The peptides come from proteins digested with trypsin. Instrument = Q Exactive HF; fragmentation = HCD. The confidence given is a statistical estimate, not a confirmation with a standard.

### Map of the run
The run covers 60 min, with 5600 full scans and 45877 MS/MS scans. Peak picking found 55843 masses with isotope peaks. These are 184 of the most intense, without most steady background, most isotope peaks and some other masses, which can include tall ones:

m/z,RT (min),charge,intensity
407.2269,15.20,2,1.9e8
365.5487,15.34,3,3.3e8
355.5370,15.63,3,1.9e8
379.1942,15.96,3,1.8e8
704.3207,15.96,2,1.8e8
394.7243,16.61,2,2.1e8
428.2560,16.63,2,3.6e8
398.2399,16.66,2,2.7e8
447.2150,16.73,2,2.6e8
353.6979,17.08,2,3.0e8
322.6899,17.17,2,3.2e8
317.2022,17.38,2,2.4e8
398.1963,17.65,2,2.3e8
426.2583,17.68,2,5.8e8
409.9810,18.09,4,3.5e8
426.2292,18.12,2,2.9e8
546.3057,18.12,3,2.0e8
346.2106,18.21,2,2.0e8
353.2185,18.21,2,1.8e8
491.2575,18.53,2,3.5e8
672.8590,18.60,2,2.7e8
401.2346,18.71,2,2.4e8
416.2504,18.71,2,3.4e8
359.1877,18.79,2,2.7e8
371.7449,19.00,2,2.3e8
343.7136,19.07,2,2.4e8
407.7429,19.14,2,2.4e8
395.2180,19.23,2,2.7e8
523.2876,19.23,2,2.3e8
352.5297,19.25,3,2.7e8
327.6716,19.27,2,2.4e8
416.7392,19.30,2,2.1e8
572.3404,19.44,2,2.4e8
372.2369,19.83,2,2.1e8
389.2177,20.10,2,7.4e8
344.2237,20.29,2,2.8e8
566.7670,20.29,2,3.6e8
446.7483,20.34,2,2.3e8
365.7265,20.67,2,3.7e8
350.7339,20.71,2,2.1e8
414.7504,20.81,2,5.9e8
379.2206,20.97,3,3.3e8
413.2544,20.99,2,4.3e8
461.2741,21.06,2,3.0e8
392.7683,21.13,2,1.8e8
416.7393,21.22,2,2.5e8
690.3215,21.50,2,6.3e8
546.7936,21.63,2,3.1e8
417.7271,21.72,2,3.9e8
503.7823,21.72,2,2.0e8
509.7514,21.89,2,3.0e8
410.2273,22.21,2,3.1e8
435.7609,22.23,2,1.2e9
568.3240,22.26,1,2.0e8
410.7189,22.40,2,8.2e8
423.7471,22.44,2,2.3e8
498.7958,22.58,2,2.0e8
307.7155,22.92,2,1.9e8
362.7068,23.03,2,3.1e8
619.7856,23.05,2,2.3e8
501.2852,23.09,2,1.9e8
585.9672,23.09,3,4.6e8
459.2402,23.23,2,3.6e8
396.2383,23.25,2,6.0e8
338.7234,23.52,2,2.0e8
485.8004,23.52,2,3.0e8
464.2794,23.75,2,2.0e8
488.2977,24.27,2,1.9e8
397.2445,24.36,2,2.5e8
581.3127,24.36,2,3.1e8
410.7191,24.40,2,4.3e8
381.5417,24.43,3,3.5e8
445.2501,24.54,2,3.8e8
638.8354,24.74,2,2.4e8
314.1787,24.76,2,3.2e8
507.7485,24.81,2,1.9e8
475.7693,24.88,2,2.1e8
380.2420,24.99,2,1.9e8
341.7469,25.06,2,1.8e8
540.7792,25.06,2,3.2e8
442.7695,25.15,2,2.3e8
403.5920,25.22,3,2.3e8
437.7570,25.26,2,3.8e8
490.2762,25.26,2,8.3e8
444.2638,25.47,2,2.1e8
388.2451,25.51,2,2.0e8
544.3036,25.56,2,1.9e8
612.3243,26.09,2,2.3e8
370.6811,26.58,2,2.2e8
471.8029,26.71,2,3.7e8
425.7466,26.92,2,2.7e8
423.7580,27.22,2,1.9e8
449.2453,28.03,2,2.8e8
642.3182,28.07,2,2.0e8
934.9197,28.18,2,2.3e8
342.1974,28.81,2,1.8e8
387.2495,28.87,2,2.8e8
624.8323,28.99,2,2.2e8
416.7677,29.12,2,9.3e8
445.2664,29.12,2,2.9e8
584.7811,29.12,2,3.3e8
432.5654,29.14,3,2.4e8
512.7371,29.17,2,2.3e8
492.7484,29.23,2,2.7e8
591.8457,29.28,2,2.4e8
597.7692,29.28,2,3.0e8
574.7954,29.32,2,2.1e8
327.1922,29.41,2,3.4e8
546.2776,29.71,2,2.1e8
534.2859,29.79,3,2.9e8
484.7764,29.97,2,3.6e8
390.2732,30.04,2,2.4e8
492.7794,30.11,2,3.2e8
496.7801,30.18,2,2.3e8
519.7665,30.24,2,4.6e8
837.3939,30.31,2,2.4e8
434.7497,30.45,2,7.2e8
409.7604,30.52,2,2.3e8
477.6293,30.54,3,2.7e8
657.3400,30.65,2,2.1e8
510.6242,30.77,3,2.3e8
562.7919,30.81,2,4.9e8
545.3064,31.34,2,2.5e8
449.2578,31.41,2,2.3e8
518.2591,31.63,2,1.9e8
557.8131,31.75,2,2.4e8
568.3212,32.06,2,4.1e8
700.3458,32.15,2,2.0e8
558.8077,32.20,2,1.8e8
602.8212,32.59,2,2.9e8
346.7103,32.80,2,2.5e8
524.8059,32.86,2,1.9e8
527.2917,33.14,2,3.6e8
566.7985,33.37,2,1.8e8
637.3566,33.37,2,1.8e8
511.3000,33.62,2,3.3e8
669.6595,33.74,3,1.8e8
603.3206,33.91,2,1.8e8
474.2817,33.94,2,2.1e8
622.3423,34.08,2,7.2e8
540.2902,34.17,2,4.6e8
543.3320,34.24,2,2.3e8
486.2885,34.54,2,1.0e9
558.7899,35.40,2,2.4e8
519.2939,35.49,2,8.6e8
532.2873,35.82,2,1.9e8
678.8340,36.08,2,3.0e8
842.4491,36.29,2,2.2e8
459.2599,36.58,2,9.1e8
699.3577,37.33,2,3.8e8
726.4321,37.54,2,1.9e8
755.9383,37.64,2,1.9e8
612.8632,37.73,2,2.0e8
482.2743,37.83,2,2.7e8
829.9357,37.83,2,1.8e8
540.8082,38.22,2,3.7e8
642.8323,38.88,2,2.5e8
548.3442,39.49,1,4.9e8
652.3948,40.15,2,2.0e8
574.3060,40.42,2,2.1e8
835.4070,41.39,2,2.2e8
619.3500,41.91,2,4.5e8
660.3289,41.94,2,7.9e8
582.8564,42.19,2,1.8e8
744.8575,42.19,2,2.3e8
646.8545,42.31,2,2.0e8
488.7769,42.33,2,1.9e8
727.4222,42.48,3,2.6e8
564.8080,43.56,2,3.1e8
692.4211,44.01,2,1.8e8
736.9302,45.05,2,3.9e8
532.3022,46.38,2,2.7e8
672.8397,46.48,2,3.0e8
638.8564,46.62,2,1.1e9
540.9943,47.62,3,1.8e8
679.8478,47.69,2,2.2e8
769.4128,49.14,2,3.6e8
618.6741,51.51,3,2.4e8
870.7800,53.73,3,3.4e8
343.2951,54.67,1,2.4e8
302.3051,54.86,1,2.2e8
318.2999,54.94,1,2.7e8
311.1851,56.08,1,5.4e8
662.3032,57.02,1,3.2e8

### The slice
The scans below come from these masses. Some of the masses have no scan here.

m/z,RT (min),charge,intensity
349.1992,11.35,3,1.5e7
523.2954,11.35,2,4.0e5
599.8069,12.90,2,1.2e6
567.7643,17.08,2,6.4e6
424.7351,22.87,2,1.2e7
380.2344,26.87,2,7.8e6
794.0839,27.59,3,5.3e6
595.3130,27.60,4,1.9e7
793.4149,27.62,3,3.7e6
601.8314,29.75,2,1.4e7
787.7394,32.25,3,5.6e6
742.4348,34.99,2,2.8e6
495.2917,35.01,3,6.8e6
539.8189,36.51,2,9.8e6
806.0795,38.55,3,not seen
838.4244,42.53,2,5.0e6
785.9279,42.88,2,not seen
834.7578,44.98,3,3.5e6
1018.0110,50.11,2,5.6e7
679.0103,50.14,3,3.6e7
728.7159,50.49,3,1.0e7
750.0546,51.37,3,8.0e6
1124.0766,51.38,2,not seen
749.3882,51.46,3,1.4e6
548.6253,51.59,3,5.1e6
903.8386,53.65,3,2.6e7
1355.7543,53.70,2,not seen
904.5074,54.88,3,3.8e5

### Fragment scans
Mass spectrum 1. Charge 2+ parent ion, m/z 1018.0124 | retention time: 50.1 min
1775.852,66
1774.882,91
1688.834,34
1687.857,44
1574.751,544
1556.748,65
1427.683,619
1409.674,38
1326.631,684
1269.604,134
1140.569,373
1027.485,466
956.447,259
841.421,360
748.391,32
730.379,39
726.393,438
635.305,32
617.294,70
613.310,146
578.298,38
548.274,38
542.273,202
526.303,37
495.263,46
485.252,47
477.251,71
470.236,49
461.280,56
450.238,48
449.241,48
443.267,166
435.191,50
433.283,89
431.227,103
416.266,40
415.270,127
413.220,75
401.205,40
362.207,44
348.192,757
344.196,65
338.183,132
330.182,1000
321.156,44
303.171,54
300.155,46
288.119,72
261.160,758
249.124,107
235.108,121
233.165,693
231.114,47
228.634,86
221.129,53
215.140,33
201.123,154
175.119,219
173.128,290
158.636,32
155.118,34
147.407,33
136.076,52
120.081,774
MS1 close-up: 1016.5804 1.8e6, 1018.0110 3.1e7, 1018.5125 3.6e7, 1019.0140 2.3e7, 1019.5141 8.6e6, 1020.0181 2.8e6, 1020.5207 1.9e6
Possible peptides:
1) LFSIFTGELADDLAGFYR (prob. 0.99)
What each peak is: 175.119 is y1 +R; 338.183 is y2 +Y; 485.252 is y3 +F; 542.273 is y4 +G; 613.310 is y5 +A; 726.393 is y6 +L; 841.421 is y7 +D; 956.447 is y8 +D; 1027.485 is y9 +A; 1140.569 is y10 +L; 1269.604 is y11 +E; 635.305 is y11(2+); 1326.631 is y12 +G; 1427.683 is y13 +T; 1574.751 is y14 +F; 261.160 is b2 +LF; 348.192 is b3 +S; 461.280 is b4 +I; 321.156 is y2-17; 1409.674 is y13-18; 1556.748 is y14-18; 330.182 is b3-18; 443.267 is b4-18; 233.165 is a2; 433.283 is a4; 173.128 is internal SI-28; 201.123 is internal SI; 221.129 is internal FT-28; 231.114 is internal FT-18; 235.108 is internal FS; 249.124 is internal FT; 288.119 is internal TGE; 300.155 is internal GEL; 344.196 is internal IFT-18; 362.207 is internal IFT; 401.205 is internal TGEL; 435.191 is internal FTGE; 449.241 is internal SIFT; 495.263 is internal FSIF; 120.081 is imm. F; 136.076 is imm. Y

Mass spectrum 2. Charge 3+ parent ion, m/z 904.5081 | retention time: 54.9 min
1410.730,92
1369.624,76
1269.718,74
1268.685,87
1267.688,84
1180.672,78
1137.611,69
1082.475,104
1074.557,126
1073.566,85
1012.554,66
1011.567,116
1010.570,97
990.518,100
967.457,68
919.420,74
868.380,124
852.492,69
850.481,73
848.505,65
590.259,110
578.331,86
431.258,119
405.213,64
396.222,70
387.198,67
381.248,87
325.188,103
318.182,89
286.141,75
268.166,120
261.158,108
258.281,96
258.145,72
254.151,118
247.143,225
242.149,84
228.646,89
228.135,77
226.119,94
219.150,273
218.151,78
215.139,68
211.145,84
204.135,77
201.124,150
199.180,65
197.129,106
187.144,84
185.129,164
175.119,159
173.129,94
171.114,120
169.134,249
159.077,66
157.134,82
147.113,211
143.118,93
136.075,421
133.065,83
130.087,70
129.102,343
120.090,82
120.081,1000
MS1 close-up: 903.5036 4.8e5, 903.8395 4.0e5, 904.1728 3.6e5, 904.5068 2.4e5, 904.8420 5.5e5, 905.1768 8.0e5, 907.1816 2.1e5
Possible peptides:
1) VFASVLGEQAALAAISGLYGIVFGLNK isolated at M+3 (prob. 0.90)
What each peak is: 147.113 is y1 +K; 261.158 is y2 +N; 431.258 is y4 +GL; 578.331 is y5 +F; 1010.570 is y9; 1180.672 is y11 +GL; 1267.688 is y12 +S; 247.143 is b2 +VF; 318.182 is b3 +A; 405.213 is b4 +S; 1073.566 is b11; 129.102 is y1-18; 130.087 is y1-17; 387.198 is b4-18; 219.150 is a2; 258.145 is internal ASV; 120.081 is imm. F; 136.075 is imm. Y; 1011.567 is y9 isotope; 1268.685 is y12 isotope

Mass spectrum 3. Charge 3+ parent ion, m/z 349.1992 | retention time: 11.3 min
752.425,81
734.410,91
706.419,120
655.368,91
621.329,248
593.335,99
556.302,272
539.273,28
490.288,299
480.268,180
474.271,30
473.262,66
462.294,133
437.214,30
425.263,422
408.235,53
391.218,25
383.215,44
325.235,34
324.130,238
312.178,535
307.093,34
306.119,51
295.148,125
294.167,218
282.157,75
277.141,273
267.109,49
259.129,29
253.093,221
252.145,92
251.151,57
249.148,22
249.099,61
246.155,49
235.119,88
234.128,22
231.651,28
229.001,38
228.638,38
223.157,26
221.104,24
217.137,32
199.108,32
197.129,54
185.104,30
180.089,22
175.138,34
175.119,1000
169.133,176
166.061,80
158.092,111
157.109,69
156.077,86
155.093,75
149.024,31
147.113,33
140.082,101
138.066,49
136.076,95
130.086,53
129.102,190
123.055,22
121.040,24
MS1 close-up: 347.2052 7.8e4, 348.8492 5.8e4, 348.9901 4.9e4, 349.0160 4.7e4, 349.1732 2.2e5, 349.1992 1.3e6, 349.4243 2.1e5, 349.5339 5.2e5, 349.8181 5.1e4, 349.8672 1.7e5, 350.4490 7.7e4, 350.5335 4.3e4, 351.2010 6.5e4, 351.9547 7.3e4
Possible peptides:
1) HRPVMIHR (prob. 0.99)
What each peak is: 175.119 is y1 +R; 312.178 is y2 +H; 425.263 is y3 +I; 556.302 is y4 +M; 655.368 is y5 +V; 752.425 is y6 +P; 294.167 is b2 +HR; 391.218 is b3 +P; 490.288 is b4 +V; 621.329 is b5 +M; 734.410 is b6 +I; 157.109 is y1-18; 158.092 is y1-17; 295.148 is y2-17; 408.235 is y3-17; 539.273 is y4-17; 277.141 is b2-17; 473.262 is b4-17; 462.294 is a4; 593.335 is a5; 706.419 is a6; 169.133 is internal PV-28; 197.129 is internal PV; 223.157 is internal IH-28; 251.151 is internal IH

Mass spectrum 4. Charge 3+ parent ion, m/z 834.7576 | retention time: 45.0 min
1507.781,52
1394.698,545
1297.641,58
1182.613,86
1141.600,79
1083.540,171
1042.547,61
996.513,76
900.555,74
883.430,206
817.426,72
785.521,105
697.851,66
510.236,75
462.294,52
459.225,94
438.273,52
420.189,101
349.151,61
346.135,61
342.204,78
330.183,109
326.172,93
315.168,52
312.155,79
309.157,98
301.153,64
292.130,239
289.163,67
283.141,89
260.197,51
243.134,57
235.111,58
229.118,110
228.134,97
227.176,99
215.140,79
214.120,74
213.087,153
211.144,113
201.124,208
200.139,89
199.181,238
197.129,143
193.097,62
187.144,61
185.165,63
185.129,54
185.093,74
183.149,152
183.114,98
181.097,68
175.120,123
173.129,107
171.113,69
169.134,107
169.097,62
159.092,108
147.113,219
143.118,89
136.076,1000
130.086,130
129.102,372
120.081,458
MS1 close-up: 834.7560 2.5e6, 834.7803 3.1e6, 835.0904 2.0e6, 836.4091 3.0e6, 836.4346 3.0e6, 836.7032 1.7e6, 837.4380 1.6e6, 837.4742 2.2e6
Possible peptides:
1) AGYQVEFSLLPDVSIGSWDKYK (prob. 0.99)
What each peak is: 147.113 is y1 +K; 438.273 is y3 +KY; 883.430 is y7; 996.513 is y8 +I; 1083.540 is y9 +S; 1182.613 is y10 +V; 1297.641 is y11 +D; 1394.698 is y12 +P; 697.851 is y12(2+); 1507.781 is y13 +L; 292.130 is b3 +AGY; 420.189 is b4 +Q; 129.102 is y1-18; 130.086 is y1-17; 143.118 is internal IG-28; 171.113 is internal IG; 173.129 is internal SL-28; 183.114 is internal SL-18; 183.149 is internal LP-28; 185.093 is internal PD-28; 199.181 is internal LL-28; 200.139 is internal QV-28; 201.124 is internal SL; 211.144 is internal LP; 213.087 is internal PD; 227.176 is internal LL; 228.134 is internal QV; 229.118 is internal VE; 312.155 is internal PDV; 326.172 is internal LPD; 349.151 is internal GYQ; 120.081 is imm. F; 136.076 is imm. Y; 159.092 is imm. W

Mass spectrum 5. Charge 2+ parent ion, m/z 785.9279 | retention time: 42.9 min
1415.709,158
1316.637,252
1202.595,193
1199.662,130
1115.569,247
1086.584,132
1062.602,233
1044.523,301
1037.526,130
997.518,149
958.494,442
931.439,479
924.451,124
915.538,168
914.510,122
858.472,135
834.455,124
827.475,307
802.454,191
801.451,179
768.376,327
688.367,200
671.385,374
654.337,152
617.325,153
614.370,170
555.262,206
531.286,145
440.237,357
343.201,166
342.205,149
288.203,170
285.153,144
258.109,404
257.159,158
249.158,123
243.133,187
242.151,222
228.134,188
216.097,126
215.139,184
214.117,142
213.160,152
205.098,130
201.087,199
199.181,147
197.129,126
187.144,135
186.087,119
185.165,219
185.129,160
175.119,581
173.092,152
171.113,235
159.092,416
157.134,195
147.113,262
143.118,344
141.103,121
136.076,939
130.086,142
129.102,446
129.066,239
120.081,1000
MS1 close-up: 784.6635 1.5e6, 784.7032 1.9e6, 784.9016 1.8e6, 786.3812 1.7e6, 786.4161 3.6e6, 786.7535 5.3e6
Possible peptides:
1) AEGILEVLQNDIQK isolated at M+1 (prob. 0.90)
What each peak is: 147.113 is y1 +K; 617.325 is y5; 858.472 is y7 +LQ; 1086.584 is y9 +EV; 1199.662 is y10 +L; 201.087 is b2 +AE; 258.109 is b3 +G; 129.102 is y1-18; 130.086 is y1-17; 257.159 is y2-18; 173.092 is a2

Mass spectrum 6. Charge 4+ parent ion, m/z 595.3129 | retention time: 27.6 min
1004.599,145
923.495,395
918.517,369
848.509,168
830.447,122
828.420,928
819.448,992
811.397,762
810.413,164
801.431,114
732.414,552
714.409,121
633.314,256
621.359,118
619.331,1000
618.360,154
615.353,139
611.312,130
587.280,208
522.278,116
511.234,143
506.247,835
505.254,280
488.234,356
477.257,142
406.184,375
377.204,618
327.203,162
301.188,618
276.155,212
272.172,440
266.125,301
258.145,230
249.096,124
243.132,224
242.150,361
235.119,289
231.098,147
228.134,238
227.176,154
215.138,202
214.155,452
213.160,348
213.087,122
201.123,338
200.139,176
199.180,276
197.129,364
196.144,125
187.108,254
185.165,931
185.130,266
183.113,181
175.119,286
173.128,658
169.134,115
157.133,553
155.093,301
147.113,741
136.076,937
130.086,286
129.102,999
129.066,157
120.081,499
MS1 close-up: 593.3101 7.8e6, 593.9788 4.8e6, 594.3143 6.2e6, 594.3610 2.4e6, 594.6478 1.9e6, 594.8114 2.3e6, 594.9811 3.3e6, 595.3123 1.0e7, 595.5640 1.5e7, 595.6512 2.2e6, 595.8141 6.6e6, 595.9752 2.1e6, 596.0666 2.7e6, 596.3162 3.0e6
Possible peptides:
1) QLSLDRDPHGNVQVSLIETEK (prob. 0.98)
What each peak is: 147.113 is y1 +K; 276.155 is y2 +E; 377.204 is y3 +T; 506.247 is y4 +E; 619.331 is y5 +I; 732.414 is y6 +L; 819.448 is y7 +S; 918.517 is y8 +V; 242.150 is b2 +QL; 828.420 is b7; 129.102 is y1-18; 130.086 is y1-17; 258.145 is y2-18; 488.234 is y4-18; 714.409 is y6-18; 801.431 is y7-18; 810.413 is b7-18; 811.397 is b7-17; 214.155 is a2; 301.188 is a3; 173.128 is internal LS-28; 183.113 is internal LS-18; 187.108 is internal VS; 199.180 is internal LI-28; 200.139 is internal VQ-28; 201.123 is internal LS; 213.087 is internal DP; 215.138 is internal IE-28; 227.176 is internal LI; 228.134 is internal VQ; 231.098 is internal ET; 235.119 is internal PH; 243.132 is internal IE; 327.203 is internal VQV; 406.184 is internal PHGN; 505.254 is internal PHGNV; 633.314 is internal PHGNVQ

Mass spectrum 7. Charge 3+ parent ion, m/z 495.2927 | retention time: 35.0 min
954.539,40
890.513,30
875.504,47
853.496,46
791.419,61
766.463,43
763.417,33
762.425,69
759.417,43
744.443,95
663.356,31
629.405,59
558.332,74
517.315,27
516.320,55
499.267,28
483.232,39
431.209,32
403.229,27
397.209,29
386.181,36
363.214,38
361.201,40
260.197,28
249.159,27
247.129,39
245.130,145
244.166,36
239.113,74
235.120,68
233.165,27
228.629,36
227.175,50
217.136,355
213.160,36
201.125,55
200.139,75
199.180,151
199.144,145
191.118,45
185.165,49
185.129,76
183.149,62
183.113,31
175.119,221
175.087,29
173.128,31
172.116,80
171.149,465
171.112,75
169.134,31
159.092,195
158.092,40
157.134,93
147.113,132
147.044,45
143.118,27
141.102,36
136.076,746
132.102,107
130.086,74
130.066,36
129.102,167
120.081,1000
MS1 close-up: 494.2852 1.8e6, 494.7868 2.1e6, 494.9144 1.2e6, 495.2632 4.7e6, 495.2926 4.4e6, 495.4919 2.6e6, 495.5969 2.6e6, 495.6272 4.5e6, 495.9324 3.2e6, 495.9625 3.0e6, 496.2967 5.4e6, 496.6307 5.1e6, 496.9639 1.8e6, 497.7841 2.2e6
Possible peptides:
1) VVLAFTSHIIIDR (prob. 0.99)
What each peak is: 175.119 is y1 +R; 403.229 is y3 +ID; 516.320 is y4 +I; 629.405 is y5 +I; 766.463 is y6 +H; 853.496 is y7 +S; 954.539 is y8 +T; 199.144 is b2 +VV; 158.092 is y1-17; 171.149 is a2; 120.081 is imm. F

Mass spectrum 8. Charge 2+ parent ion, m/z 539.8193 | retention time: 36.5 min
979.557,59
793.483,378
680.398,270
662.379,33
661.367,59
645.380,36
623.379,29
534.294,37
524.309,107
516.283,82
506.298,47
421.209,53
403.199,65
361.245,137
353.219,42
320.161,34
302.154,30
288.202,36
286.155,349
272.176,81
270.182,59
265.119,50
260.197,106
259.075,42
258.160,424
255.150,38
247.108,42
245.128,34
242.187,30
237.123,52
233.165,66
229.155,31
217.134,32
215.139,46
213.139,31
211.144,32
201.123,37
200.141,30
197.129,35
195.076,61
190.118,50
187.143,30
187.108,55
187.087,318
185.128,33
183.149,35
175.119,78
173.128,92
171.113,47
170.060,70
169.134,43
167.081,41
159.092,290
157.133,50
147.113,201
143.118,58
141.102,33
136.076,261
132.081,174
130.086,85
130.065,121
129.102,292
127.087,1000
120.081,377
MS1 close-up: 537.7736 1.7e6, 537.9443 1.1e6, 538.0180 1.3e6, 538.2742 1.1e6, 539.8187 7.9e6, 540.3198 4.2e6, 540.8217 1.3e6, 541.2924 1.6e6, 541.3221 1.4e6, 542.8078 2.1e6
Possible peptides:
1) VWLGVYTLK (prob. 0.99)
What each peak is: 147.113 is y1 +K; 260.197 is y2 +L; 361.245 is y3 +T; 524.309 is y4 +Y; 623.379 is y5 +V; 680.398 is y6 +G; 793.483 is y7 +L; 979.557 is y8 +W; 286.155 is b2 +VW; 129.102 is y1-18; 130.086 is y1-17; 242.187 is y2-18; 506.298 is y4-18; 258.160 is a2; 270.182 is internal LGV; 320.161 is internal GVY; 421.209 is internal GVYT; 136.076 is imm. Y; 159.092 is imm. W

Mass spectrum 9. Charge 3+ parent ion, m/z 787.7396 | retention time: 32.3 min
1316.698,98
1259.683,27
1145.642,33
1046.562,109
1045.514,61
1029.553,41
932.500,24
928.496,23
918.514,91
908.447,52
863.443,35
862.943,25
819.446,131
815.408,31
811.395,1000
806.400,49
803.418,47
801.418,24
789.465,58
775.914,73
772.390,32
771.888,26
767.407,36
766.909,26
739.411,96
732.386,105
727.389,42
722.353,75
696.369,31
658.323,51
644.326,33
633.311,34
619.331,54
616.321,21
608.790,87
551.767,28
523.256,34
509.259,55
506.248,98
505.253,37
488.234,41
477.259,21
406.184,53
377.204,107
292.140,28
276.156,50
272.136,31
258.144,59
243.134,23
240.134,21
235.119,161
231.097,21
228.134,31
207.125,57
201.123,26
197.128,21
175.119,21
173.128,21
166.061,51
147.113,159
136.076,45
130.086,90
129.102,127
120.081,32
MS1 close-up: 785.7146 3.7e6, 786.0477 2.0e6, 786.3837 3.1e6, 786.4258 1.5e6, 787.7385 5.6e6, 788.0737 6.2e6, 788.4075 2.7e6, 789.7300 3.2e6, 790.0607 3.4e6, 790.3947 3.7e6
Relative to scan 6, this peptide measures about 17.03 Da lighter. The peaks in common include that scan's y1, y2, y3, y4, y5, y7 and y8. Shifted by that mass: scan 6's b7 to 811.395.
Possible peptides:
1) (pyro)-QLSLDRDPHGNVQVSLIETEK (prob. 0.99)
What each peak is: 147.113 is y1 +K; 276.156 is y2 +E; 377.204 is y3 +T; 506.248 is y4 +E; 619.331 is y5 +I; 819.446 is y7 +SL; 918.514 is y8 +V; 1145.642 is y10 +VQ; 1259.683 is y11 +N; 1316.698 is y12 +G; 727.389 is y13(2+) +H; 775.914 is y14(2+) +P; 696.369 is b6; 811.395 is b7 +D; 908.447 is b8 +P; 1045.514 is b9 +H; 523.256 is b9(2+); 551.767 is b10(2+) +G; 608.790 is b11(2+) +N; 658.323 is b12(2+) +V; 722.353 is b13(2+) +Q; 771.888 is b14(2+) +V; 815.408 is b15(2+) +S; 928.496 is b17(2+) +LI; 129.102 is y1-18; 130.086 is y1-17; 258.144 is y2-18; 488.234 is y4-18; 1029.553 is y9-17; 766.909 is y14-18(2+); 767.407 is y14-17(2+); 806.400 is b15-18(2+); 862.943 is b16-18(2+); 197.128 is a2; 173.128 is internal LS-28; 201.123 is internal LS; 207.125 is internal PH-28; 228.134 is internal VQ; 231.097 is internal ET; 235.119 is internal PH; 243.134 is internal IE; 272.136 is internal DR; 292.140 is internal PHG; 406.184 is internal PHGN; 505.253 is internal PHGNV; 633.311 is internal PHGNVQ; 772.390 is b14(2+) isotope; 863.443 is b16-18(2+) isotope

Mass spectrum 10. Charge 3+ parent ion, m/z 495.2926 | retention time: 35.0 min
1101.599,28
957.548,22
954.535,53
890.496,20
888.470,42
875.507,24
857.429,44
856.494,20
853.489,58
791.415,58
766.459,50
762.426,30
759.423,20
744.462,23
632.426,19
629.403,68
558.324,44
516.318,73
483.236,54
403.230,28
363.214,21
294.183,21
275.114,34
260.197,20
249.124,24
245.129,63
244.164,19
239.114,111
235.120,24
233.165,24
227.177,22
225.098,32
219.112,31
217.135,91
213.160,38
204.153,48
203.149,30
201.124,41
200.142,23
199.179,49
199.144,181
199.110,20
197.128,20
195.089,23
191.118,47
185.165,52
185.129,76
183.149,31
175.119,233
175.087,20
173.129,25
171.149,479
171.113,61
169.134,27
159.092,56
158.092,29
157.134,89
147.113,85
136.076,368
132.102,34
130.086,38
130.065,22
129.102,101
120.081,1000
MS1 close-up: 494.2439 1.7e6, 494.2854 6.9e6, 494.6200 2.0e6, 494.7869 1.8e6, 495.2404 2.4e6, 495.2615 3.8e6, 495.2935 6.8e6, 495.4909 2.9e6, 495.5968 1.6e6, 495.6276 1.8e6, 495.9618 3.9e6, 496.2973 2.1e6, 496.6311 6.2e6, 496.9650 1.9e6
Same precursor as scan 7 and at about the same time. Shared peaks include scan 7's b2, y1, y3, y4, y5, y6, y7 and y8.
Possible peptides:
1) VVLAFTSHIIIDR (prob. 0.99)
What each peak is: 175.119 is y1 +R; 403.230 is y3 +ID; 516.318 is y4 +I; 629.403 is y5 +I; 766.459 is y6 +H; 853.489 is y7 +S; 954.535 is y8 +T; 1101.599 is y9 +F; 199.144 is b2 +VV; 158.092 is y1-17; 171.149 is a2; 157.134 is internal LA-28; 185.129 is internal LA; 185.165 is internal VL-28; 191.118 is internal AF-28; 199.179 is internal II-28; 213.160 is internal VL; 219.112 is internal AF; 225.098 is internal SH; 227.177 is internal II; 249.124 is internal FT; 120.081 is imm. F

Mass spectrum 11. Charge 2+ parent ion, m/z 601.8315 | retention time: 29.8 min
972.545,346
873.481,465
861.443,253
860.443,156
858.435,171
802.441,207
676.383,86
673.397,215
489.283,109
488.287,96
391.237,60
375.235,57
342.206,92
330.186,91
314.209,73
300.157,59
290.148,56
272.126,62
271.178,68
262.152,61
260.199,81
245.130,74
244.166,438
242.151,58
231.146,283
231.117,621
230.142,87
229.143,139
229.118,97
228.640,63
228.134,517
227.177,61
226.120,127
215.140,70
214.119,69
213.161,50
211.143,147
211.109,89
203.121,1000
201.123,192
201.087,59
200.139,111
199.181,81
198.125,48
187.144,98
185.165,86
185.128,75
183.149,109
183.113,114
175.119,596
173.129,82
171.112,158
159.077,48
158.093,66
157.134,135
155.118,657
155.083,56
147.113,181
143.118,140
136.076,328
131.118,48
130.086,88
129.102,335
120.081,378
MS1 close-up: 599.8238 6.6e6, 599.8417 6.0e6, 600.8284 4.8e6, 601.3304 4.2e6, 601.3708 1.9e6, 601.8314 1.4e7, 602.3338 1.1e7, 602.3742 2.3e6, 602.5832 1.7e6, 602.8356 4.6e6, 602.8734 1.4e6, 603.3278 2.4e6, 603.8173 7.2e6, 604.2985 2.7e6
Possible peptides:
1) VMVAEALNISR (prob. 0.99)
What each peak is: 175.119 is y1 +R; 262.152 is y2 +S; 375.235 is y3 +I; 489.283 is y4 +N; 673.397 is y6 +AL; 802.441 is y7 +E; 873.481 is y8 +A; 972.545 is y9 +V; 231.117 is b2 +VM; 330.186 is b3 +V; 158.093 is y1-17; 203.121 is a2; 272.126 is internal AEA; 300.157 is internal VAE

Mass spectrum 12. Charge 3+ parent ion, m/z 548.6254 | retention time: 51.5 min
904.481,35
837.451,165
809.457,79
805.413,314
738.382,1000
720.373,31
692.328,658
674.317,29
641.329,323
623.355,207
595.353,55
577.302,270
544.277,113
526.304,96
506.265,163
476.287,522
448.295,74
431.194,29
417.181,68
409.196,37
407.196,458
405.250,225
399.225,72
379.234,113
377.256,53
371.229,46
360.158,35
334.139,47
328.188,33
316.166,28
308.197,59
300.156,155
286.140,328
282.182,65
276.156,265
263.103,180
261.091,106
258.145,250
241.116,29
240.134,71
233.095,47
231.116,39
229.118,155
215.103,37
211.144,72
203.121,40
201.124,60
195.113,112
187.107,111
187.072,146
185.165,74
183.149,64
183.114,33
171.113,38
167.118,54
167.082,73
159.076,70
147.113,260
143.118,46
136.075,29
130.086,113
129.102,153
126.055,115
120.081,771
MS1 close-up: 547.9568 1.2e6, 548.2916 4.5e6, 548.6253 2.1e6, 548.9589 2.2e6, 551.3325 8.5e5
Possible peptides: no peptide assigned

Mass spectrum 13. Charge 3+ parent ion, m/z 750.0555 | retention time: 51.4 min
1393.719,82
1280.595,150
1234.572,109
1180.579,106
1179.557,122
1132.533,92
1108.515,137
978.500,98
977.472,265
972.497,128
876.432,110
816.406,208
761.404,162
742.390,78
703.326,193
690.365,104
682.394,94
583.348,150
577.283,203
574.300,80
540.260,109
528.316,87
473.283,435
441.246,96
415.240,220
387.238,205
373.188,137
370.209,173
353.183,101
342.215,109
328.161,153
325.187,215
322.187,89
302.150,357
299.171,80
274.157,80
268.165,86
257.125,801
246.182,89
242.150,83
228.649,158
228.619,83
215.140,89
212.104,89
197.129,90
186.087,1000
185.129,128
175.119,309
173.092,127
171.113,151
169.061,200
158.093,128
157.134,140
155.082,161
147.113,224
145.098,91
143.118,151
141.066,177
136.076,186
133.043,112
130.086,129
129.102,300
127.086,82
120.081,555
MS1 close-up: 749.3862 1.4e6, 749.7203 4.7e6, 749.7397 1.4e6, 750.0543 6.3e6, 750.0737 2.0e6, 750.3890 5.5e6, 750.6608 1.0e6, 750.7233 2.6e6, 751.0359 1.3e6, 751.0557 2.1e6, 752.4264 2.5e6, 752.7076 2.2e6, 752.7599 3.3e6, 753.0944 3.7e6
Possible peptides:
1) VAAQGFVVGAITC(cam)GVLYSMFR isolated at M+2 (prob. 0.99)
What each peak is: 175.119 is y1 +R; 322.187 is y2 +F; 540.260 is y4 +SM; 703.326 is y5 +Y; 816.406 is y6 +L; 972.497 is y8 +GV; 1132.533 is y9 +C(cam); 171.113 is b2 +VA; 242.150 is b3 +A; 370.209 is b4 +Q; 574.300 is b6 +GF; 158.093 is y1-17; 353.183 is b4-17; 143.118 is a2; 342.215 is a4; 257.125 is internal AQG; 328.161 is internal AAQG; 120.081 is imm. F; 133.043 is imm. C(cam); 136.076 is imm. Y

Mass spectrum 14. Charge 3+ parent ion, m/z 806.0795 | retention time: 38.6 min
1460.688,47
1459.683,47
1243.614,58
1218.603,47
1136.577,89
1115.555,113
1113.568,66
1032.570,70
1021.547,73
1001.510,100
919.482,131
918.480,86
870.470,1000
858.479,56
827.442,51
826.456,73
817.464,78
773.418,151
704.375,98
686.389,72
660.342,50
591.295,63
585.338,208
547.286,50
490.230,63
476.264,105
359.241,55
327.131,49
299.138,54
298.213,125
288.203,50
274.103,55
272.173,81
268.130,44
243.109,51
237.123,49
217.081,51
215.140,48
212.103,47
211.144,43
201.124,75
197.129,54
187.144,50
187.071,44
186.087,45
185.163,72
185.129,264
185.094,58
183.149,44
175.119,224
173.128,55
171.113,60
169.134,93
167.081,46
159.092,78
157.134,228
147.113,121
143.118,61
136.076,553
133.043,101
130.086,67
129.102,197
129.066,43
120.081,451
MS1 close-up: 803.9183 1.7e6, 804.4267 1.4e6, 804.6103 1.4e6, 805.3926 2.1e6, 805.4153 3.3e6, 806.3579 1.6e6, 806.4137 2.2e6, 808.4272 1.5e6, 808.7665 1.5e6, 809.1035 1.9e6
Possible peptides:
1) ALIAN(deam)GVFAVSEGANMPSTPEAIR (prob. 0.90)
What each peak is: 175.119 is y1 +R; 288.203 is y2 +I; 359.241 is y3 +A; 585.338 is y5 +PE; 686.389 is y6 +T; 773.418 is y7 +S; 870.470 is y8 +P; 1001.510 is y9 +M; 1115.555 is y10 +N; 1243.614 is y12 +GA; 1459.683 is y14 +SE; 185.129 is b2 +AL; 298.213 is b3 +I; 858.479 is b9; 157.134 is a2; 129.066 is internal GA; 143.118 is internal AV-28; 167.081 is internal PS-18; 171.113 is internal AV; 185.094 is internal PS; 186.087 is internal AN; 187.071 is internal AN(deam); 217.081 is internal SE; 243.109 is internal GAN; 274.103 is internal SEG; 120.081 is imm. F; 1460.688 is y14 isotope

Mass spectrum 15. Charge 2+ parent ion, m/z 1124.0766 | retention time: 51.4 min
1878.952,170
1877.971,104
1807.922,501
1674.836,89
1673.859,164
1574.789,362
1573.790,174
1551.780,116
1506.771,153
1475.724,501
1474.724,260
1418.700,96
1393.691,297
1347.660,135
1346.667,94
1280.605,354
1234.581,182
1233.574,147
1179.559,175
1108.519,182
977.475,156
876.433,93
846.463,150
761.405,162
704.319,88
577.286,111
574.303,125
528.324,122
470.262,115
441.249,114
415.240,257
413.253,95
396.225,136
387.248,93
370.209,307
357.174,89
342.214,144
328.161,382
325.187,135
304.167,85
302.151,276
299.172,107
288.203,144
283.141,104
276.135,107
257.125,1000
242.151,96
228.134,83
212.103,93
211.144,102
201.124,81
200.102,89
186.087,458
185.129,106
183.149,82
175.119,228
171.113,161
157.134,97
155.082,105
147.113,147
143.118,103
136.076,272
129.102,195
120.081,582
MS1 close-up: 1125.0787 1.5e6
Possible peptides:
1) VAAQGFVVGAITC(cam)GVLYSMFR isolated at M+1 (prob. 0.90)
What each peak is: 175.119 is y1 +R; 1233.574 is y10; 1346.667 is y11 +I; 1474.724 is y13 +GA; 1573.790 is y14 +V; 171.113 is b2 +VA; 242.151 is b3 +A; 370.209 is b4 +Q; 574.303 is b6 +GF; 143.118 is a2; 342.214 is a4; 228.134 is internal VGA; 257.125 is internal AQG; 304.167 is internal GFV; 328.161 is internal AAQG; 120.081 is imm. F; 136.076 is imm. Y; 1234.581 is y10 isotope; 1347.660 is y11 isotope; 1475.724 is y13 isotope; 1574.789 is y14 isotope

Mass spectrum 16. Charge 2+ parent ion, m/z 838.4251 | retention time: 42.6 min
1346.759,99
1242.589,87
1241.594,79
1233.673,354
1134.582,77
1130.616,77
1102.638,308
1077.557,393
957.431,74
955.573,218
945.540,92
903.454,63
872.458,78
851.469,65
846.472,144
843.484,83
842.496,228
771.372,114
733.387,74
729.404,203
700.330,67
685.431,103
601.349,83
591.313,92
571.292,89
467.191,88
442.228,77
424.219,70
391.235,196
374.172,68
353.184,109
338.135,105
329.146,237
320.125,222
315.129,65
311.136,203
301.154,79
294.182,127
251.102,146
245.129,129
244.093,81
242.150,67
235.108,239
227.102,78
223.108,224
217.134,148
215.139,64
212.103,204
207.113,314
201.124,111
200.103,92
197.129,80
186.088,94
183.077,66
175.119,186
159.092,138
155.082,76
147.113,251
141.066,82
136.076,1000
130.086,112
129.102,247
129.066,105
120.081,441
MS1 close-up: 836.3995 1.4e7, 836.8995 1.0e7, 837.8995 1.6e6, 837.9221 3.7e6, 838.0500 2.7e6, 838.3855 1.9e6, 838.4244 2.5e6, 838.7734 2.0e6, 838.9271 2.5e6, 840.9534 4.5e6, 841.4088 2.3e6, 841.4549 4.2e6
Possible peptides:
1) SYSFLPEFLTNTQK isolated at M+1 (prob. 0.85)
What each peak is: 147.113 is y1 +K; 591.313 is y5; 851.469 is y7 +FL; 1077.557 is y9 +PE; 251.102 is b2 +SY; 338.135 is b3 +S; 129.102 is y1-18; 130.086 is y1-17; 320.125 is b3-18; 467.191 is b4-18; 223.108 is a2; 374.172 is internal PEF; 120.081 is imm. F; 136.076 is imm. Y

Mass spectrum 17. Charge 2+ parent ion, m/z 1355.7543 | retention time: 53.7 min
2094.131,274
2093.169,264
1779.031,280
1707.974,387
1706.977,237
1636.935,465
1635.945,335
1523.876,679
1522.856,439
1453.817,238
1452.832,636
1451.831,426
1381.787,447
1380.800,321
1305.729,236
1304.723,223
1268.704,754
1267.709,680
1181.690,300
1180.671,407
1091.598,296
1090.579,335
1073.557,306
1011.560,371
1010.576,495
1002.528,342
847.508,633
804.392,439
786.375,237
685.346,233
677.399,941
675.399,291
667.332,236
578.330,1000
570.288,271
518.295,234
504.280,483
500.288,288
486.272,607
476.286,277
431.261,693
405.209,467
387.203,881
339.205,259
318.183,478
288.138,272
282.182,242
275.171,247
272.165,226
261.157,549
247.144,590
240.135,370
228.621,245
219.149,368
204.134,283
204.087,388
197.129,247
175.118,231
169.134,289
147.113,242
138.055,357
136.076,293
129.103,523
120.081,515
Possible peptides:
1) VFASVLGEQAALAAISGLYGIVFGLNK isolated at M+2 (prob. 0.99)
What each peak is: 147.113 is y1 +K; 261.157 is y2 +N; 431.261 is y4 +GL; 578.330 is y5 +F; 677.399 is y6 +V; 847.508 is y8 +GI; 1010.576 is y9 +Y; 1180.671 is y11 +GL; 1267.709 is y12 +S; 1380.800 is y13 +I; 1451.831 is y14 +A; 1522.856 is y15 +A; 1635.945 is y16 +L; 1706.977 is y17 +A; 247.144 is b2 +VF; 318.183 is b3 +A; 405.209 is b4 +S; 504.280 is b5 +V; 1002.528 is b10; 1073.557 is b11 +A; 129.103 is y1-18; 387.203 is b4-18; 486.272 is b5-18; 219.149 is a2; 476.286 is a5; 120.081 is imm. F; 136.076 is imm. Y; 1268.704 is y12 isotope; 1452.832 is y14 isotope; 1636.935 is y16 isotope; 1707.974 is y17 isotope

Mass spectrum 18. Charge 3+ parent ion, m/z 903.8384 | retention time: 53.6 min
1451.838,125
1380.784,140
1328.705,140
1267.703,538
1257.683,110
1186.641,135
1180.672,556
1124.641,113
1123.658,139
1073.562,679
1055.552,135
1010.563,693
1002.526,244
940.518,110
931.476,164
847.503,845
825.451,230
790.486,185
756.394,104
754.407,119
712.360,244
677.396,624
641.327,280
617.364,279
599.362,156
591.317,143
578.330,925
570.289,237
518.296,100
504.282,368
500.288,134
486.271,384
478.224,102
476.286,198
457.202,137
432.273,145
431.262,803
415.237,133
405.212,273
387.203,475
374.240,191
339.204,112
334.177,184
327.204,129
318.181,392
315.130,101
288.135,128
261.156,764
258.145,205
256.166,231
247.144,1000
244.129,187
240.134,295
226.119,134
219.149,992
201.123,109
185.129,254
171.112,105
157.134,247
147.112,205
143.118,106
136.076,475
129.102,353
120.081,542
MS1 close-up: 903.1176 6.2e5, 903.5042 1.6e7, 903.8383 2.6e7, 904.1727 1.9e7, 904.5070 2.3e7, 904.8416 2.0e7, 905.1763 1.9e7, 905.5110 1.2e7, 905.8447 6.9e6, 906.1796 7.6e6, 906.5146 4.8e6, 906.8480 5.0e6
Possible peptides:
1) VFASVLGEQAALAAISGLYGIVFGLNK isolated at M+1 (prob. 0.99)
What each peak is: 147.112 is y1 +K; 261.156 is y2 +N; 374.240 is y3 +L; 431.262 is y4 +G; 578.330 is y5 +F; 677.396 is y6 +V; 339.204 is y6(2+); 790.486 is y7 +I; 847.503 is y8 +G; 1010.563 is y9 +Y; 1123.658 is y10 +L; 1180.672 is y11 +G; 1267.703 is y12 +S; 1380.784 is y13 +I; 1451.838 is y14 +A; 247.144 is b2 +VF; 318.181 is b3 +A; 405.212 is b4 +S; 504.282 is b5 +V; 617.364 is b6 +L; 931.476 is b9 +GEQ; 1002.526 is b10 +A; 1073.562 is b11 +A; 1186.641 is b12 +L; 1257.683 is b13 +A; 1328.705 is b14 +A; 129.102 is y1-18; 244.129 is y2-17; 387.203 is b4-18; 486.271 is b5-18; 599.362 is b6-18; 1055.552 is b11-18; 219.149 is a2; 476.286 is a5; 143.118 is internal LG-28; 157.134 is internal AL-28; 171.112 is internal LG; 185.129 is internal AL; 201.123 is internal IS; 240.134 is internal ASV-18; 256.166 is internal AAL; 258.145 is internal ASV; 315.130 is internal GEQ; 327.204 is internal AALA; 334.177 is internal GLY; 120.081 is imm. F; 136.076 is imm. Y

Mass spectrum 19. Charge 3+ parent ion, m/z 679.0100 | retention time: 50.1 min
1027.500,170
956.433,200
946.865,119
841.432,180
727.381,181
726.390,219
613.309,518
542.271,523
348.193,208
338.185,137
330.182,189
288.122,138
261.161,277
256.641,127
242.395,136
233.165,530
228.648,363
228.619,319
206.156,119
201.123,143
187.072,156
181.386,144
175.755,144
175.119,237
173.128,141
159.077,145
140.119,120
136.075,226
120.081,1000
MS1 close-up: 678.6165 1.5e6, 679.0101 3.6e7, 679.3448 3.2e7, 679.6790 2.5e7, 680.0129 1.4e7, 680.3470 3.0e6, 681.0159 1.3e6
The same neutral mass as scan 1, in a different charge state and at about the same time. Recurring here: that scan's y1, y2, y4, y5, y6, y7, y8 and y9.
Possible peptides:
1) LFSIFTGELADDLAGFYR (prob. 0.99)
What each peak is: 175.119 is y1 +R; 338.185 is y2 +Y; 542.271 is y4 +GF; 613.309 is y5 +A; 726.390 is y6 +L; 841.432 is y7 +D; 956.433 is y8 +D; 1027.500 is y9 +A; 261.161 is b2 +LF; 348.193 is b3 +S; 330.182 is b3-18; 233.165 is a2; 159.077 is internal TG; 173.128 is internal SI-28; 187.072 is internal GE; 201.123 is internal SI; 288.122 is internal TGE; 120.081 is imm. F; 136.075 is imm. Y

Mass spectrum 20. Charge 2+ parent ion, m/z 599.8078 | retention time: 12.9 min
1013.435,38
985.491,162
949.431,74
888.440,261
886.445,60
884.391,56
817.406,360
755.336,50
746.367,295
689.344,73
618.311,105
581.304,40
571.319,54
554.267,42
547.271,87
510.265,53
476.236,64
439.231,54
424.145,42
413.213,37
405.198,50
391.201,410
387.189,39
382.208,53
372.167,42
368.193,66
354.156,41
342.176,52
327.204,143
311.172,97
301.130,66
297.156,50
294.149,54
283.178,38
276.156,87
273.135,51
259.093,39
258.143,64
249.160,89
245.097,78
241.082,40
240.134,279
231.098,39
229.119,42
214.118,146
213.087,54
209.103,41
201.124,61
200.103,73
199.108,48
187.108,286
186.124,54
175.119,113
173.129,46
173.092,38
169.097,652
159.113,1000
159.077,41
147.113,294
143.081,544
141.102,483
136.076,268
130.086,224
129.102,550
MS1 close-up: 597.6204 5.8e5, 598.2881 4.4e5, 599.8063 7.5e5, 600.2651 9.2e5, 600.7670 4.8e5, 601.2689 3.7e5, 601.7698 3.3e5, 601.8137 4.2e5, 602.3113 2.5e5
Possible peptides:
1) AAAPAAGAAAAEEK (prob. 0.99)
What each peak is: 147.113 is y1 +K; 276.156 is y2 +E; 405.198 is y3 +E; 476.236 is y4 +A; 547.271 is y5 +A; 618.311 is y6 +A; 689.344 is y7 +A; 746.367 is y8 +G; 817.406 is y9 +A; 888.440 is y10 +A; 985.491 is y11 +P; 143.081 is b2 +AA; 214.118 is b3 +A; 311.172 is b4 +P; 382.208 is b5 +A; 510.265 is b7 +AG; 581.304 is b8 +A; 129.102 is y1-18; 130.086 is y1-17; 258.143 is y2-18; 387.189 is y3-18; 186.124 is a3; 283.178 is a4; 200.103 is internal AAG; 240.134 is internal AAP; 297.156 is internal PAAG; 368.193 is internal PAAGA; 439.231 is internal PAAGAA

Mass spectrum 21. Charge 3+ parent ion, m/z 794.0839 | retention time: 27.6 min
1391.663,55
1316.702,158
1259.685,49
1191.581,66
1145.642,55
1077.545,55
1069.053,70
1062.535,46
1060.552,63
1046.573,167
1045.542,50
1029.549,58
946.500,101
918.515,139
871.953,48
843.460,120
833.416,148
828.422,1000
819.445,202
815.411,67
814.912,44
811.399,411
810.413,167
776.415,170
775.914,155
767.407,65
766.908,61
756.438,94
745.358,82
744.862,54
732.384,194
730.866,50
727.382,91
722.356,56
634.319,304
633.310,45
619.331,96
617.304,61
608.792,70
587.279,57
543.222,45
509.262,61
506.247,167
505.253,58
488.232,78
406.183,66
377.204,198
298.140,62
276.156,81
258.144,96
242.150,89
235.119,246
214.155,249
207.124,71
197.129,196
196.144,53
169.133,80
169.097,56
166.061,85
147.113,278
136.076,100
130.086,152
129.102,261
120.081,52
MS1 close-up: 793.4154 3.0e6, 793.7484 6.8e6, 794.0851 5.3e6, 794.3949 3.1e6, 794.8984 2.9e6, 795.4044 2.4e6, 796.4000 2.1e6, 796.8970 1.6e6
Possible peptides:
1) QLSLDRDPHGNVQVSLIETEK isolated at M+2 (prob. 0.98)
What each peak is: 147.113 is y1 +K; 276.156 is y2 +E; 377.204 is y3 +T; 506.247 is y4 +E; 619.331 is y5 +I; 819.445 is y7 +SL; 918.515 is y8 +V; 1046.573 is y9 +Q; 1145.642 is y10 +V; 1259.685 is y11 +N; 1316.702 is y12 +G; 727.382 is y13(2+) +H; 775.914 is y14(2+) +P; 1069.053 is y19(2+); 242.150 is b2 +QL; 828.422 is b7; 1062.535 is b9 +PH; 617.304 is b11(2+) +GN; 730.866 is b13(2+) +VQ; 129.102 is y1-18; 130.086 is y1-17; 258.144 is y2-18; 488.232 is y4-18; 1029.549 is y9-17; 766.908 is y14-18(2+); 767.407 is y14-17(2+); 810.413 is b7-18; 811.399 is b7-17; 608.792 is b11-17(2+); 722.356 is b13-17(2+); 814.912 is b15-18(2+); 815.411 is b15-17(2+); 871.953 is b16-17(2+); 214.155 is a2; 207.124 is internal PH-28; 235.119 is internal PH; 406.183 is internal PHGN; 505.253 is internal PHGNV; 633.310 is internal PHGNVQ; 634.319 is internal PHGNVQ isotope; 776.415 is y14(2+) isotope

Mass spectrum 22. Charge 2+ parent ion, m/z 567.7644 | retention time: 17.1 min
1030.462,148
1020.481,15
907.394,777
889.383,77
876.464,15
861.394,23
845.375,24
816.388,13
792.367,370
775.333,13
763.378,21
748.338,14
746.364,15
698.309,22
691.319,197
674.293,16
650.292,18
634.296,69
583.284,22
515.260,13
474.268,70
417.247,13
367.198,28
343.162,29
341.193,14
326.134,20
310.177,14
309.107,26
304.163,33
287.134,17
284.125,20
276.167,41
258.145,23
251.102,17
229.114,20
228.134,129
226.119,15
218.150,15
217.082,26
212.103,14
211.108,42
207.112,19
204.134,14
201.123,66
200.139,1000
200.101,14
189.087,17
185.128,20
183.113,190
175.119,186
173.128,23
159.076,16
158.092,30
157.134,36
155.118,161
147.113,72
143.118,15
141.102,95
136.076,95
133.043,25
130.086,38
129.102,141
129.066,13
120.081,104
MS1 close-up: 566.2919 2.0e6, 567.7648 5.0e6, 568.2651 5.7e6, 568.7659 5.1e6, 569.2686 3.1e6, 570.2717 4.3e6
Possible peptides:
1) NIDTGC(cam)GLER (prob. 0.99)
What each peak is: 175.119 is y1 +R; 304.163 is y2 +E; 417.247 is y3 +L; 474.268 is y4 +G; 634.296 is y5 +C(cam); 691.319 is y6 +G; 792.367 is y7 +T; 907.394 is y8 +D; 1020.481 is y9 +I; 228.134 is b2 +NI; 343.162 is b3 +D; 158.092 is y1-17; 287.134 is y2-17; 674.293 is y6-17; 775.333 is y7-17; 889.383 is y8-18; 211.108 is b2-17; 326.134 is b3-17; 200.139 is a2; 159.076 is internal TG; 189.087 is internal DT-28; 217.082 is internal DT; 133.043 is imm. C(cam)

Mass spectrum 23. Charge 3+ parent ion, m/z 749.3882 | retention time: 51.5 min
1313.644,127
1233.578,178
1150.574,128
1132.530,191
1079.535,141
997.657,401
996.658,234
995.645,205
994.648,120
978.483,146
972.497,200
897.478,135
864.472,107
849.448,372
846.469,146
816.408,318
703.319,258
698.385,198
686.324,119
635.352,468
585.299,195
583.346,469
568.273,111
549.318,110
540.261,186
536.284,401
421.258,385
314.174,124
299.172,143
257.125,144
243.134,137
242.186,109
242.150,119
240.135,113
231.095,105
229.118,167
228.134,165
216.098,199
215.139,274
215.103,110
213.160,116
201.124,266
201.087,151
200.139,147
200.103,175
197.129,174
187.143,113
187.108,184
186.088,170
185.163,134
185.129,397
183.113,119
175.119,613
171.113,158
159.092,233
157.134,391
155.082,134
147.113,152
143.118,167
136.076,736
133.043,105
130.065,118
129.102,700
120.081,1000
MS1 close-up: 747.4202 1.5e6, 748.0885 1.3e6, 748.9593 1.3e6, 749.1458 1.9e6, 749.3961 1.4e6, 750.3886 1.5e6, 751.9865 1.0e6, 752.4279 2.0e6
Possible peptides:
1) VAAQGFVVGAITC(cam)GVLYSMFR (prob. 0.90)
What each peak is: 175.119 is y1 +R; 540.261 is y4 +SMF; 703.319 is y5 +Y; 816.408 is y6 +L; 972.497 is y8 +GV; 1132.530 is y9 +C(cam); 1233.578 is y10 +T; 171.113 is b2 +VA; 242.150 is b3 +A; 143.118 is a2; 228.134 is internal VGA; 257.125 is internal AQG; 120.081 is imm. F; 133.043 is imm. C(cam); 136.076 is imm. Y

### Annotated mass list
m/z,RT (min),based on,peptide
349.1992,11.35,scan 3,HRPVMIHR
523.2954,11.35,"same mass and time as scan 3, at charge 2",HRPVMIHR
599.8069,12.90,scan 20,AAAPAAGAAAAEEK
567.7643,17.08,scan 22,NIDTGC(cam)GLER
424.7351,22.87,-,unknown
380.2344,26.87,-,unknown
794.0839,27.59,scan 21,QLSLDRDPHGNVQVSLIETEK isolated at M+2
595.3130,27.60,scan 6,QLSLDRDPHGNVQVSLIETEK
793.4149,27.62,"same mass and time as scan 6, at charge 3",QLSLDRDPHGNVQVSLIETEK
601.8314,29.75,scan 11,VMVAEALNISR
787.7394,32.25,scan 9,(pyro)-QLSLDRDPHGNVQVSLIETEK
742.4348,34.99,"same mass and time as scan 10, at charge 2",VVLAFTSHIIIDR
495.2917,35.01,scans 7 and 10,VVLAFTSHIIIDR
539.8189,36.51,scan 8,VWLGVYTLK
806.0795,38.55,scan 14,ALIAN(deam)GVFAVSEGANMPSTPEAIR
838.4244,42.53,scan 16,SYSFLPEFLTNTQK isolated at M+1
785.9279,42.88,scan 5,AEGILEVLQNDIQK isolated at M+1
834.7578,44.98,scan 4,AGYQVEFSLLPDVSIGSWDKYK
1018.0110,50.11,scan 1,LFSIFTGELADDLAGFYR
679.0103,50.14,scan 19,LFSIFTGELADDLAGFYR
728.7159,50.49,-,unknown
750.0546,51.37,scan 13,VAAQGFVVGAITC(cam)GVLYSMFR isolated at M+2
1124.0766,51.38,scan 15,VAAQGFVVGAITC(cam)GVLYSMFR isolated at M+1
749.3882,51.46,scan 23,VAAQGFVVGAITC(cam)GVLYSMFR
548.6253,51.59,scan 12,unknown
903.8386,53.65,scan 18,VFASVLGEQAALAAISGLYGIVFGLNK isolated at M+1
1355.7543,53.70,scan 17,VFASVLGEQAALAAISGLYGIVFGLNK isolated at M+2
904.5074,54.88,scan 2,VFASVLGEQAALAAISGLYGIVFGLNK isolated at M+3